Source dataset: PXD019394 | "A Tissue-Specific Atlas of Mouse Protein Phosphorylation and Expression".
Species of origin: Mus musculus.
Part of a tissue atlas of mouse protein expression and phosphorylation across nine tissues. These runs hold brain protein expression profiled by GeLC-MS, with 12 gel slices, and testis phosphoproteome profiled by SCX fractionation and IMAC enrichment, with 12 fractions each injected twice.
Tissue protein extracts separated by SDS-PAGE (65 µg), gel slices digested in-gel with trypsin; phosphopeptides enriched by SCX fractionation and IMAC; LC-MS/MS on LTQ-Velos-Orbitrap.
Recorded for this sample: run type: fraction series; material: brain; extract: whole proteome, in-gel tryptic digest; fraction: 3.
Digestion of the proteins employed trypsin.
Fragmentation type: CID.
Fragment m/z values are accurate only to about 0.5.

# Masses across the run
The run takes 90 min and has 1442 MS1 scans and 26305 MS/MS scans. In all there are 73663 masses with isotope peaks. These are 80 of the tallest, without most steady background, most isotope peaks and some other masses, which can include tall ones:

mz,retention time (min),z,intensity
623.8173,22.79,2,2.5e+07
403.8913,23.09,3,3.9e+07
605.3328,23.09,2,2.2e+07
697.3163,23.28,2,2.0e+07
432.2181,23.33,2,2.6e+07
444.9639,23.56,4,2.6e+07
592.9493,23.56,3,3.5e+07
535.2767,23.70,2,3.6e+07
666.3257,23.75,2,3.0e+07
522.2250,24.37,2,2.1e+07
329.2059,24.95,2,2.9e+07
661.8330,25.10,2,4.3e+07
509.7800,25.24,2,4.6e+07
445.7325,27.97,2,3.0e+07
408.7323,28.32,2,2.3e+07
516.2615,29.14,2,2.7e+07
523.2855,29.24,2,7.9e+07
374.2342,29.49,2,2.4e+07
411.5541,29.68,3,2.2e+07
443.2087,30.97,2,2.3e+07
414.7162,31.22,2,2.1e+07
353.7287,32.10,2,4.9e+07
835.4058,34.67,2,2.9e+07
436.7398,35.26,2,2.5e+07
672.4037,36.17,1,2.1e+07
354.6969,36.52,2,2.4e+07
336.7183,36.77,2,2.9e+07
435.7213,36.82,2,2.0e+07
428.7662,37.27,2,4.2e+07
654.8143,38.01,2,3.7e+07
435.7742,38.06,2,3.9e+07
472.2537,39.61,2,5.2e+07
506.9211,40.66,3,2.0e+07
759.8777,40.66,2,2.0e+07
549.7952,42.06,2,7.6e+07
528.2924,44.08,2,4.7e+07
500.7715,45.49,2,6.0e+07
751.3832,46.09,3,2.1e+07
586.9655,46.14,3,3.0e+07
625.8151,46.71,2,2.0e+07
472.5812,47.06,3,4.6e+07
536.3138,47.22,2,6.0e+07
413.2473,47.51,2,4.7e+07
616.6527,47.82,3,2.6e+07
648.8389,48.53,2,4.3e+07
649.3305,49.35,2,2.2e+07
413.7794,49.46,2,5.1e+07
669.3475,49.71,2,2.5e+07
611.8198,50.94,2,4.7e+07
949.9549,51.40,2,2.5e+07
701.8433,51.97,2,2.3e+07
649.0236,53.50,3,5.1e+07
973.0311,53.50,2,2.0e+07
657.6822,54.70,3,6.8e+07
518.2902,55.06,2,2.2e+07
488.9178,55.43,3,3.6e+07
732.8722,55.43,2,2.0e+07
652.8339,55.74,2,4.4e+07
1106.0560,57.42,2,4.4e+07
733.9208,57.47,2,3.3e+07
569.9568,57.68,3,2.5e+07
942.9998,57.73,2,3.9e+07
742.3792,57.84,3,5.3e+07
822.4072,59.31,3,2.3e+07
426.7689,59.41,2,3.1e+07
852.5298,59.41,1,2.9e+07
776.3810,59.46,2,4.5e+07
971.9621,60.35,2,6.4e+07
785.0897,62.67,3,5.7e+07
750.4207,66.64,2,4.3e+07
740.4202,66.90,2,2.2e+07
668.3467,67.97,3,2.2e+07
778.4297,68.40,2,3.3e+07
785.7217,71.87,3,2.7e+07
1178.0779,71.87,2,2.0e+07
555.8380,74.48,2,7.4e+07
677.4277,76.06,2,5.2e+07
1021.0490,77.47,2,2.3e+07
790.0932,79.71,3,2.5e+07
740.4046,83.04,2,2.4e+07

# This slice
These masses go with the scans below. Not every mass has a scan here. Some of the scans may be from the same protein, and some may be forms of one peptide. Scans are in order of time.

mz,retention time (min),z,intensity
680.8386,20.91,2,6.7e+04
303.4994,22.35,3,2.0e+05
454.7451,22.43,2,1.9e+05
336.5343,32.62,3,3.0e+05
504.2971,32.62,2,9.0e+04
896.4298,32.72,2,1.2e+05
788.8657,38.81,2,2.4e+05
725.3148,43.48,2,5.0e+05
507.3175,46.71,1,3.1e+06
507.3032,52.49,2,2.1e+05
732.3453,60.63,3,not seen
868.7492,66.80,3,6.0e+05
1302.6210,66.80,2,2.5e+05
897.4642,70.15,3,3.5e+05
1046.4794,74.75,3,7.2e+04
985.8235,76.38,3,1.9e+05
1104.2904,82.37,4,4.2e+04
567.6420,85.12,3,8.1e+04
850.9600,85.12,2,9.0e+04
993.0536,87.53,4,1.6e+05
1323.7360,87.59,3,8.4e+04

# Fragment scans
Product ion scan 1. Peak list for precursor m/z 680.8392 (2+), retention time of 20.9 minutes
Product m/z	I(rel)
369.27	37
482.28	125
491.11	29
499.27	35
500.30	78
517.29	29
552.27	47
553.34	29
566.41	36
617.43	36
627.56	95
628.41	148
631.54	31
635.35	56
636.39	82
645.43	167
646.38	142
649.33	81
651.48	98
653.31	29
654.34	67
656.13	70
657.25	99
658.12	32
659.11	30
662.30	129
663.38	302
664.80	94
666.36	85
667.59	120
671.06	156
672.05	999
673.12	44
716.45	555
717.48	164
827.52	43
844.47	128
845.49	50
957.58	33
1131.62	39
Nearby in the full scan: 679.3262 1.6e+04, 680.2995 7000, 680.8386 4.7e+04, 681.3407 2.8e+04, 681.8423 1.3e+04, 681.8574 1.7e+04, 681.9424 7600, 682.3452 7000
Potential peptides:
- QTSSLQPQSQEK (0.90)
From: WASH complex subunit 2 (Washc2, Q6PGL7)
Fragment matches: 499.27: b5-H2O, 500.30: b5-NH3, 517.29: b5, 566.41: y10++, 627.56: b6-H2O, 628.41: b6-NH3, 645.43: b6, 672.05: prec-H2O++, 716.45: y6, 717.48: y6 isotope, 827.52: y7-NH3, 844.47: y7, 845.49: y7 isotope, 1131.62: y10

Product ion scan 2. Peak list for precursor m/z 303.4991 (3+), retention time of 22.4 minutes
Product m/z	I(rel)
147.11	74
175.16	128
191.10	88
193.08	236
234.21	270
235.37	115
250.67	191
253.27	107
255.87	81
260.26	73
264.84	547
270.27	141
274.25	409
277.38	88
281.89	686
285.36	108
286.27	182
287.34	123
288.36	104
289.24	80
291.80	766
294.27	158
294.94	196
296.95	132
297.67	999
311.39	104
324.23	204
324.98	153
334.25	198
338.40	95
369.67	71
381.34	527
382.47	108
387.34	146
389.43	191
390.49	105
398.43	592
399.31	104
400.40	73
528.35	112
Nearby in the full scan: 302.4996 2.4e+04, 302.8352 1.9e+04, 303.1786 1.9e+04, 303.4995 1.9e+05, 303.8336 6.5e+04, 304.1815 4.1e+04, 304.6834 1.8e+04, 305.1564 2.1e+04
Potential peptides:
- LREEFSK (0.99)
From: Protein MON2 homolog (Mon2, Q80TL7)
Fragment matches: 147.11: y1, 234.21: y2, 253.27: b2-NH3, 255.87: y4++ or b4-H2O++, 264.84: b4++, 270.27: b2, 297.67: prec-H2O+++, 338.40: b5++, 381.34: y3, 382.47: y3 isotope, 398.43: y6++, 528.35: b4

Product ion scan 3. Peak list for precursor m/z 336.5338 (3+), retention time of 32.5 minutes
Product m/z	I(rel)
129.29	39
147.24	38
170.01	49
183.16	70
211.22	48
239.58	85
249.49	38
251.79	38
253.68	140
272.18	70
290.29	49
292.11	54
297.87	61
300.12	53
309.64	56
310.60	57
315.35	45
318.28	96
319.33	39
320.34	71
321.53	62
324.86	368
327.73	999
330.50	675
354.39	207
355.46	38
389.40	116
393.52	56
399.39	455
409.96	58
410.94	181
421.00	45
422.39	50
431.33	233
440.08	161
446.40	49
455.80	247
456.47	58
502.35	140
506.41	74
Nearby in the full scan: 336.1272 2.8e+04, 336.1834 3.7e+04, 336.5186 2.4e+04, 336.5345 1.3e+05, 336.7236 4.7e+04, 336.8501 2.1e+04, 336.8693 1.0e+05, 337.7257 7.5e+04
Potential peptides:
- PLTGHLLEK (0.99)
From: Protein MON2 homolog (Mon2, Q80TL7)
Fragment matches: 147.24: y1, 211.22: b2, 251.79: y4++, 253.68: b5++, 320.34: y5++, 330.50: prec-H2O+++, 389.40: y3, 399.39: y7++, 431.33: b8++, 455.80: y8++, 502.35: y4, 506.41: b5

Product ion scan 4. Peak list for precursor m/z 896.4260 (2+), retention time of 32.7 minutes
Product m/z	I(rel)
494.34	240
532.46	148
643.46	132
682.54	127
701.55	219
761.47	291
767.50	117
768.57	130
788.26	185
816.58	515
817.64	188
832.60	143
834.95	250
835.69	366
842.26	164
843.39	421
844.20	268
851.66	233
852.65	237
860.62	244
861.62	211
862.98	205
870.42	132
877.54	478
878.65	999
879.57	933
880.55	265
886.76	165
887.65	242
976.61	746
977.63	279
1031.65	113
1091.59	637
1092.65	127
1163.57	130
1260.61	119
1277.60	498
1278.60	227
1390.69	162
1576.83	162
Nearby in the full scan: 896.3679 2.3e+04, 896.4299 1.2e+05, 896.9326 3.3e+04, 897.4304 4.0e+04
Potential peptides:
- SKGELWDSGATQGQEAK (0.99)
From: WASH complex subunit 2 (Washc2, Q6PGL7)
Fragment matches: 532.46: y5, 643.46: y6-NH3, 701.55: b6, 761.47: y7, 816.58: b7, 817.64: b7 isotope, 832.60: y8, 887.65: prec-H2O++, 976.61: y10, 977.63: y10 isotope, 1031.65: b10, 1091.59: y11, 1092.65: y11 isotope, 1260.61: b12, 1277.60: y12, 1278.60: y12 isotope, 1390.69: y13, 1576.83: y15

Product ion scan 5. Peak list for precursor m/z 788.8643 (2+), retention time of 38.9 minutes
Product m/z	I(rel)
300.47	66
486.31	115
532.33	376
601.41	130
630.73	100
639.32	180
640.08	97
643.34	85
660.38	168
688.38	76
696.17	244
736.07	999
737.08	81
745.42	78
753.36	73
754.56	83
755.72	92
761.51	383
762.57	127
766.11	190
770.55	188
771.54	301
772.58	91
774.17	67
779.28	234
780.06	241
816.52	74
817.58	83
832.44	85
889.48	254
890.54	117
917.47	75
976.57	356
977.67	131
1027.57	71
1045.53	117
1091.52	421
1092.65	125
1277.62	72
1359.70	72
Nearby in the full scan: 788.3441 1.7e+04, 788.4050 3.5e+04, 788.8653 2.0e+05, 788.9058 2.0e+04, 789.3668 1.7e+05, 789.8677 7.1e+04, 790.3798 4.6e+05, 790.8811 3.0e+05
Compared with scan 4, this peptide measures about 215.12 Da lighter. The peaks in common include scan 4's y5, y7, y8, y10, y11 and y12. Moved by the same mass: scan 4's b6 to 486.31 (b4 here), b7 to 601.41 (b5 here), b10 to 816.52 (b8 here), b12 to 1045.53 (b10 here).
Potential peptides:
- GELWDSGATQGQEAK (0.99)
From: WASH complex subunit 2 (Washc2, Q6PGL7)
Fragment matches: 486.31: b4, 532.33: y5, 601.41: b5, 639.32: y12++, 643.34: y6-NH3, 660.38: y6, 688.38: b6, 696.17: y13++, 745.42: b7, 761.51: y7, 762.57: y7 isotope, 780.06: prec-H2O++, 816.52: b8, 832.44: y8, 889.48: y9, 890.54: y9 isotope, 917.47: b9, 976.57: y10, 977.67: y10 isotope, 1027.57: b10-H2O, 1045.53: b10, 1091.52: y11, 1092.65: y11 isotope, 1277.62: y12, 1359.70: b13

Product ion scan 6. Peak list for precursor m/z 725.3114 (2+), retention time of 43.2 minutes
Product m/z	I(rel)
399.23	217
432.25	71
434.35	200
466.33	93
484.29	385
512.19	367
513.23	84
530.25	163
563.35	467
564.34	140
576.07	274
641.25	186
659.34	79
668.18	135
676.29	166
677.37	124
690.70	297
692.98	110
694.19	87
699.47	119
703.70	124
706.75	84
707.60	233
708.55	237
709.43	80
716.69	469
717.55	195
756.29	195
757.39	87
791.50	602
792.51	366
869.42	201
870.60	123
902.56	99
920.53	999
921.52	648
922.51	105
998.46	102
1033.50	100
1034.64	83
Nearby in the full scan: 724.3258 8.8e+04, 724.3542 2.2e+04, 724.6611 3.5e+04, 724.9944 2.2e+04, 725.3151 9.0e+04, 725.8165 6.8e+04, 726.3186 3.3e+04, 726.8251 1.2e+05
Potential peptides:
- EGDDIEDIEESAK (0.99)
From: WASH complex subunit 2 (Washc2, Q6PGL7)
Fragment matches: 399.23: b4-H2O, 434.35: y4, 512.19: b5-H2O, 513.23: b5-H2O isotope, 530.25: b5, 563.35: y5, 564.34: y5 isotope, 641.25: b6-H2O, 659.34: b6, 676.29: y6, 716.69: prec-H2O++, 756.29: b7-H2O, 757.39: b7-H2O isotope, 791.50: y7, 792.51: y7 isotope, 869.42: b8-H2O, 870.60: b8-H2O isotope, 920.53: y8, 921.52: y8 isotope, 998.46: b9-H2O, 1033.50: y9, 1034.64: y9 isotope

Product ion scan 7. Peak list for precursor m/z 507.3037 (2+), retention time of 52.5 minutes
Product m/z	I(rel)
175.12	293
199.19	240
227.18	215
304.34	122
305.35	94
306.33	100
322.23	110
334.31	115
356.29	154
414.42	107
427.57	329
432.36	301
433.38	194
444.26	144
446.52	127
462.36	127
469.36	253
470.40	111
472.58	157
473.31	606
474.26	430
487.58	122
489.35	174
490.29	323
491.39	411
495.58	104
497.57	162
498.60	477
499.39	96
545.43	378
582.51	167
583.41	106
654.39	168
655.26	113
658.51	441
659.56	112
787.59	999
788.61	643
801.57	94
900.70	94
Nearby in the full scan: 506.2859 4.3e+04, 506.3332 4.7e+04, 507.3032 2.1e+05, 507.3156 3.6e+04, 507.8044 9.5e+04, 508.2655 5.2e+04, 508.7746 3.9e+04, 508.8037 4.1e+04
Potential peptides:
- LLELLAEGR (0.98)
From: Tyrosine-protein kinase JAK3 (Jak3, Q62137)
Fragment matches: 175.12: y1, 227.18: b2, 356.29: b3, 432.36: y4, 469.36: b4, 498.60: prec-H2O++, 545.43: y5, 582.51: b5, 658.51: y6, 659.56: y6 isotope, 787.59: y7, 788.61: y7 isotope, 900.70: y8

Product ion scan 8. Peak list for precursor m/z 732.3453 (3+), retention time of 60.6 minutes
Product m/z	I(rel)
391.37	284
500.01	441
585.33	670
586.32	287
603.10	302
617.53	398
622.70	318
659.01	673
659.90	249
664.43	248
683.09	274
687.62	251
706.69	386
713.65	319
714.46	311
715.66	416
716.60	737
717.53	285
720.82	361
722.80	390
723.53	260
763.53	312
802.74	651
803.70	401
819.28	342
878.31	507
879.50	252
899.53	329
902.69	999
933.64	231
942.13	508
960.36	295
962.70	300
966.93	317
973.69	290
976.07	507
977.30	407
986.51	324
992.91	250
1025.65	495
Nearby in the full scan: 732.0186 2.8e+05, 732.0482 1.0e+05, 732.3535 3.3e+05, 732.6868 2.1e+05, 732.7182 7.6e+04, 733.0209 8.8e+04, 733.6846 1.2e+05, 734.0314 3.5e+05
Potential peptides:
- SR(+0.98)PQTGNEADLFDSGDIFPK (0.20)
- SRPQTGN(+0.98)EADLFDSGDIFPK (0.20)
- SRPQ(+0.98)TGNEADLFDSGDIFPK (0.10)
- SRPQTGNEADLFDSGDIFPK as its M+1 isotope (0.10)
From: WASH complex subunit 2 (Washc2, Q6PGL7), if the peptide is right
Fragment matches (top candidate): 391.37: y3, 763.53: y7, 878.31: y8, 879.50: y8 isotope, 976.07: y18++

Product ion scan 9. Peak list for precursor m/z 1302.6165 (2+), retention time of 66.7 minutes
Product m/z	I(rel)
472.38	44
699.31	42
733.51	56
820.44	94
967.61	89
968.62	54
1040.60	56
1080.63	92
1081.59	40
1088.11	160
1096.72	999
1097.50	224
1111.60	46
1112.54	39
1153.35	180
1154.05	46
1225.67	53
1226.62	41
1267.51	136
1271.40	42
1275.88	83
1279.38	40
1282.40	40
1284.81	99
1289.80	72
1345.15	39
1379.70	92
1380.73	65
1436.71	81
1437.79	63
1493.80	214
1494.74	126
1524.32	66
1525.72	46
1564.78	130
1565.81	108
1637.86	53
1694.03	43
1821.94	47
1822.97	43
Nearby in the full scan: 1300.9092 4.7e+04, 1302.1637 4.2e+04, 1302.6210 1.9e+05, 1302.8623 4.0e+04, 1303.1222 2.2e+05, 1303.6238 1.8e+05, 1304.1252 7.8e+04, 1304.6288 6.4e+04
Potential peptides:
- EGLLPASDQEAGGPSDIFSSSSPLDK (0.99)
From: WASH complex subunit 2 (Washc2, Q6PGL7)
Fragment matches: 472.38: y4, 733.51: y7, 820.44: y8, 967.61: y9, 968.62: y9 isotope, 1040.60: b10, 1080.63: y10, 1081.59: y10 isotope, 1096.72: y22++, 1111.60: b11, 1112.54: b11 isotope, 1153.35: y23++, 1225.67: b13, 1226.62: b13 isotope, 1379.70: y13, 1380.73: y13 isotope, 1436.71: y14, 1437.79: y14 isotope, 1493.80: y15, 1494.74: y15 isotope, 1564.78: y16, 1565.81: y16 isotope, 1637.86: b17, 1694.03: y17, 1821.94: y18, 1822.97: y18 isotope

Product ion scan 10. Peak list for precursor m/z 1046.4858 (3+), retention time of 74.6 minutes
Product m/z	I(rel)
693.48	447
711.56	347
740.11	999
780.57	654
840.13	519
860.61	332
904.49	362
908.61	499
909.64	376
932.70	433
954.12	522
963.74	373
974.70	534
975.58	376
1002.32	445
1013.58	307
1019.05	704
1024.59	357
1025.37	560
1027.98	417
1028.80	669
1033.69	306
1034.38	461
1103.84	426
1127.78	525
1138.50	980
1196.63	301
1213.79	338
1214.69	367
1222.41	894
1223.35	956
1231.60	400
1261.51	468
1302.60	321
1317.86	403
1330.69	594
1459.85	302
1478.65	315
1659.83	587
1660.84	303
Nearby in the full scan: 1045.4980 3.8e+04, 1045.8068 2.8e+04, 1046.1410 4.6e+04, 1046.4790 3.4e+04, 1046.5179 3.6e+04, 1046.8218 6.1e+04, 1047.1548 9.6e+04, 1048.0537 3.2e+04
Potential peptides:
- GITTMIEGELGEVEAEGPSVTEGASSQSSER (0.90)
From: Protein MON2 homolog (Mon2, Q80TL7)
Fragment matches: 693.48: y6, 740.11: y15++, 780.57: y7, 840.13: y17++, 904.49: y18++, 908.61: y9, 932.70: b9, 954.12: y19++, 1103.84: y22++, 1138.50: y11, 1196.63: y24++, 1223.35: b25++, 1231.60: b12, 1261.51: y25++, 1317.86: y26++, 1330.69: b13 or b27++, 1459.85: b14, 1478.65: y15, 1659.83: b16, 1660.84: b16 isotope

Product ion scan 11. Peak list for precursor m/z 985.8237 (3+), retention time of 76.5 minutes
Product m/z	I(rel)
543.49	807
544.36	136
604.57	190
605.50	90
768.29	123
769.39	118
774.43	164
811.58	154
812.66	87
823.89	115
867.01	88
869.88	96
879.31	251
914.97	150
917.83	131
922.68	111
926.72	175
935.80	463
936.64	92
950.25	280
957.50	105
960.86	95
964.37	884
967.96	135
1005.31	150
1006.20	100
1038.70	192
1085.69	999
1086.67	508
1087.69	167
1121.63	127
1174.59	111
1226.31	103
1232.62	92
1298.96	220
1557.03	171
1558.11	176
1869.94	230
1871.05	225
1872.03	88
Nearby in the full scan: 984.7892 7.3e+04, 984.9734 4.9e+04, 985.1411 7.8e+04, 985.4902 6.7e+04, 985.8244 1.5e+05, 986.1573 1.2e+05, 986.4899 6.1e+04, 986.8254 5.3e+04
Potential peptides:
- TSLLFEDDAESGSSLFGLPPTSVPSATTK as its M+1 isotope (0.60)
From: WASH complex subunit 2 (Washc2, Q6PGL7), if the peptide is right
Fragment matches: 543.49: y11++, 604.57: y6, 605.50: y6 isotope, 879.31: b17++, 917.83: y19++, 926.72: b18-H2O++, 935.80: b18++, 1085.69: y11, 1086.67: y11 isotope, 1121.63: b10, 1869.94: b18, 1871.05: b18 isotope

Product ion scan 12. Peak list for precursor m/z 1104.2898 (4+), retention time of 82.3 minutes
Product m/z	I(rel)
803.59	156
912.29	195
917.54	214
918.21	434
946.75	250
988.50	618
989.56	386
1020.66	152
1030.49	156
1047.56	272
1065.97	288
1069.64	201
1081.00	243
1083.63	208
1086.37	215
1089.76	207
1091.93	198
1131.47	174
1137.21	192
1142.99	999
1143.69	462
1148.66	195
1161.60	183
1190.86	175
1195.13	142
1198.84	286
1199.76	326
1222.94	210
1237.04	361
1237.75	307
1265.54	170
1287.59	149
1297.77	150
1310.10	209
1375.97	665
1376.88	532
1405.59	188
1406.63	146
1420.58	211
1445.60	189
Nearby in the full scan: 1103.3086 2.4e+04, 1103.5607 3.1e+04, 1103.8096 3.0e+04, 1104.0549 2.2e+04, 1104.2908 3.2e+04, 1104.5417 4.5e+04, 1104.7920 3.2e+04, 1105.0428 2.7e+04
Potential peptides:
- VQADEQFGIWLDSSSPEQTVPYLWSEETPTTPIGQAIHR as its M+1 isotope (0.50)
From: Cytoplasmic dynein 1 heavy chain 1 (Dync1h1, Q9JHU4), if the peptide is right
Fragment matches: 946.75: y25+++, 988.50: b9, 989.56: b9 isotope, 1142.99: y30+++, 1190.86: y11, 1198.84: y21++, 1199.76: y32+++, 1287.59: b11, 1375.97: y24++, 1420.58: y13

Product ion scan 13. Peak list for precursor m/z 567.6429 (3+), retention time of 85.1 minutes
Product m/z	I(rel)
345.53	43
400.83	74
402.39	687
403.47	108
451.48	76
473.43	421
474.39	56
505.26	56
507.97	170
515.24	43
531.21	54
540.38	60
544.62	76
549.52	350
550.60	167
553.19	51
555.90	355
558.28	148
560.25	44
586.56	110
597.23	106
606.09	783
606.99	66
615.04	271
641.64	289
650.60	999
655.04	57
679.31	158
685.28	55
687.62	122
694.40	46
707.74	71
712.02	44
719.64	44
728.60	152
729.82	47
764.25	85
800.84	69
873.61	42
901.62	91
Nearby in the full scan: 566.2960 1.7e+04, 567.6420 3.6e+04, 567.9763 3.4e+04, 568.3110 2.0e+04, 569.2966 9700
Potential peptides:
- QWAETWVLTLAGVAR (0.99)
From: Protein MON2 homolog (Mon2, Q80TL7)
Fragment matches: 345.53: y3, 400.83: y8++, 402.39: y4, 403.47: y4 isotope, 451.48: b7++, 473.43: y5, 474.39: y5 isotope, 507.97: b8++, 549.52: b9-H2O++, 558.28: b9++, 586.56: y6, 606.09: b10-H2O++, 615.04: b10++, 641.64: b11-H2O++, 650.60: b11++, 679.31: b12++, 687.62: y7, 719.64: b13-H2O++, 728.60: b13++, 764.25: b14++, 901.62: b7

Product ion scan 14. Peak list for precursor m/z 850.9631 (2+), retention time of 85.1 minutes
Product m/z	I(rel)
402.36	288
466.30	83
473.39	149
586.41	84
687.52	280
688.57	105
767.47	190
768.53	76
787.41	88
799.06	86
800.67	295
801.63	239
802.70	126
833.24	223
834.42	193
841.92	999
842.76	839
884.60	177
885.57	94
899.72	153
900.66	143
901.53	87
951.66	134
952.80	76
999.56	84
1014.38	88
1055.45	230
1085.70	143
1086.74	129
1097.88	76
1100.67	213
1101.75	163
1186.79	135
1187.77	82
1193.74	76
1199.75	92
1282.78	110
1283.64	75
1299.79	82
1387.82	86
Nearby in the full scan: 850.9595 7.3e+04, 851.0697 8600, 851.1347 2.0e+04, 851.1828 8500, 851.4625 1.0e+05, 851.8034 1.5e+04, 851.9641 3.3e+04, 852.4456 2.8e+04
Same neutral mass as scan 13, at another charge and at about the same time. The peaks in common include scan 13's b7, y4, y5, y6 and y7.
Potential peptides:
- QWAETWVLTLAGVAR (0.99)
From: Protein MON2 homolog (Mon2, Q80TL7)
Fragment matches: 402.36: y4, 473.39: y5, 586.41: y6, 687.52: y7, 688.57: y7 isotope, 800.67: y8, 841.92: prec-H2O++, 899.72: y9, 901.53: b7, 1085.70: y10, 1186.79: y11, 1187.77: y11 isotope, 1282.78: b11-NH3, 1283.64: b11-NH3 isotope, 1299.79: b11

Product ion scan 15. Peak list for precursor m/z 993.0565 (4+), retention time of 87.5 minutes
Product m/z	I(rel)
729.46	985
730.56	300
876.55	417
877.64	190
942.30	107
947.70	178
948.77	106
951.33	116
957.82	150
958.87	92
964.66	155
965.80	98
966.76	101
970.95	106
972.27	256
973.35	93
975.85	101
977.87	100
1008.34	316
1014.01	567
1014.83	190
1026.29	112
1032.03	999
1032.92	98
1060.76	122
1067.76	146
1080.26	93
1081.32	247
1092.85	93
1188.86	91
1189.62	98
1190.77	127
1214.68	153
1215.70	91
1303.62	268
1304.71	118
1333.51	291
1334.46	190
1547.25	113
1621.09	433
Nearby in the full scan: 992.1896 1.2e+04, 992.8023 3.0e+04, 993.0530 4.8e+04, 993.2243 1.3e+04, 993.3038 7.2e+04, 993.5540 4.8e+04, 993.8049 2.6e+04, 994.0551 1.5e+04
Potential peptides:
- IQANLAINPAALLPTVALQIPGTKPVSSELAFPSSEPGR as its M+1 isotope (0.25)
- IQANLAINPAALLPTVALQ(+0.98)IPGTKPVSSELAFPSSEPGR (0.25)
- IQAN(+0.98)LAINPAALLPTVALQIPGTKPVSSELAFPSSEPGR (0.10)
- IQANLAIN(+0.98)PAALLPTVALQIPGTKPVSSELAFPSSEPGR (0.10)
From: WASH complex subunit 2 (Washc2, Q6PGL7), if the peptide is right
Fragment matches (top candidate): 729.46: y7, 730.56: y7 isotope, 876.55: y8, 877.64: y8 isotope, 947.70: y9, 948.77: y9 isotope, 972.27: y19++, 1014.01: b20++, 1060.76: y10 or b11-NH3, 1092.85: y21++, 1189.62: y11, 1190.77: b12, 1303.62: b26++, 1333.51: y26++, 1547.25: b31++

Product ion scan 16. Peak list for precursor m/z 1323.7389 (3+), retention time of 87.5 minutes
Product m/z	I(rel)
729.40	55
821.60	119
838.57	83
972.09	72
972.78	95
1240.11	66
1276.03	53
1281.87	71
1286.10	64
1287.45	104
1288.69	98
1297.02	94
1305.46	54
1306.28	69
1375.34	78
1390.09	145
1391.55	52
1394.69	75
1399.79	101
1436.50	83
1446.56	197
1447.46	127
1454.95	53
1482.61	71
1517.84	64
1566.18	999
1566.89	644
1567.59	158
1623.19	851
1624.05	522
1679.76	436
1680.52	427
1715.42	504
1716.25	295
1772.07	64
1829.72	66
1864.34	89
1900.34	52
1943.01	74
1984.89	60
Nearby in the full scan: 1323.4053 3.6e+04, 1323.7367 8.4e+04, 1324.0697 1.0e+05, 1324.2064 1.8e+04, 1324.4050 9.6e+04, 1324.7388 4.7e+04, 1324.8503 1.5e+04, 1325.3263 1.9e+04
Potential peptides:
- IQANLAINPAALLPTVALQ(+0.98)IPGTKPVSSELAFPSSEPGR (0.50)
- IQANLAINPAALLPTVALQIPGTKPVSSELAFPSSEPGR as its M+1 isotope (0.25)
- IQANLAIN(+0.98)PAALLPTVALQIPGTKPVSSELAFPSSEPGR (0.10)
The extra dalton could be deamidation or an isotope peak.
From: WASH complex subunit 2 (Washc2, Q6PGL7)
Fragment matches (top candidate): 729.40: y7, 821.60: b8-NH3, 838.57: b8, 972.09: y19++, 1286.10: y38+++, 1390.09: y27++, 1446.56: b29-H2O++ or y28++, 1482.61: y29++, 1517.84: y30++, 1566.18: y31++, 1623.19: y32++, 1679.76: y33++, 1715.42: y34++, 1772.07: y35++, 1864.34: y37++, 1943.01: y19

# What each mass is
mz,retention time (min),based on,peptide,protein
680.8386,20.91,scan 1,QTSSLQPQSQEK,Washc2
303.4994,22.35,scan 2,LREEFSK,Mon2
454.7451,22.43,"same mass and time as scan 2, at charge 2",LREEFSK,Mon2
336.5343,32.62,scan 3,PLTGHLLEK,Mon2
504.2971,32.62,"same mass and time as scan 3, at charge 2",PLTGHLLEK,Mon2
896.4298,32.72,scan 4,SKGELWDSGATQGQEAK,Washc2
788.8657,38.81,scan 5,GELWDSGATQGQEAK,Washc2
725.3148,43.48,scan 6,EGDDIEDIEESAK,Washc2
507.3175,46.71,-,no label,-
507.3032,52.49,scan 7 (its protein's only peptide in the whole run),LLELLAEGR,Jak3 (rests on one peptide)
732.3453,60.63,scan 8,SR(+0.98)PQTGNEADLFDSGDIFPK (only a guess),"Washc2, if the peptide is right"
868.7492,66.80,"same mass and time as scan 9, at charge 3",EGLLPASDQEAGGPSDIFSSSSPLDK,Washc2
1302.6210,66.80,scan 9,EGLLPASDQEAGGPSDIFSSSSPLDK,Washc2
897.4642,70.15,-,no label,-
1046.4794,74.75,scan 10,GITTMIEGELGEVEAEGPSVTEGASSQSSER,Mon2
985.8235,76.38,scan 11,TSLLFEDDAESGSSLFGLPPTSVPSATTK as its M+1 isotope (uncertain),"Washc2, if the peptide is right"
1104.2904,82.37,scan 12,VQADEQFGIWLDSSSPEQTVPYLWSEETPTTPIGQAIHR as its M+1 isotope (only a guess),"Dync1h1, if the peptide is right"
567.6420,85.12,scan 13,QWAETWVLTLAGVAR,Mon2
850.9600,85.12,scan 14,QWAETWVLTLAGVAR,Mon2
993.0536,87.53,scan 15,IQANLAINPAALLPTVALQIPGTKPVSSELAFPSSEPGR as its M+1 isotope (only a guess),"Washc2, if the peptide is right"
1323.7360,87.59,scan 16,IQANLAINPAALLPTVALQ(+0.98)IPGTKPVSSELAFPSSEPGR (uncertain),Washc2

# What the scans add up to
- Scans 1, 4, 5, 6, 9 and 16: 6 peptides of WASH complex subunit 2 (Washc2, Q6PGL7). These scans cover residues 266-278, 585-596, 635-651, 762-787 and 952-990 of its 1334 residues. Scans 8, 11 and 15 may belong here too.
- Scans 2, 3, 10, 13 and 14: 4 peptides of Protein MON2 homolog (Mon2, Q80TL7). These scans cover residues 497-527, 812-820, 1108-1122 and 1572-1578 of its 1715 residues.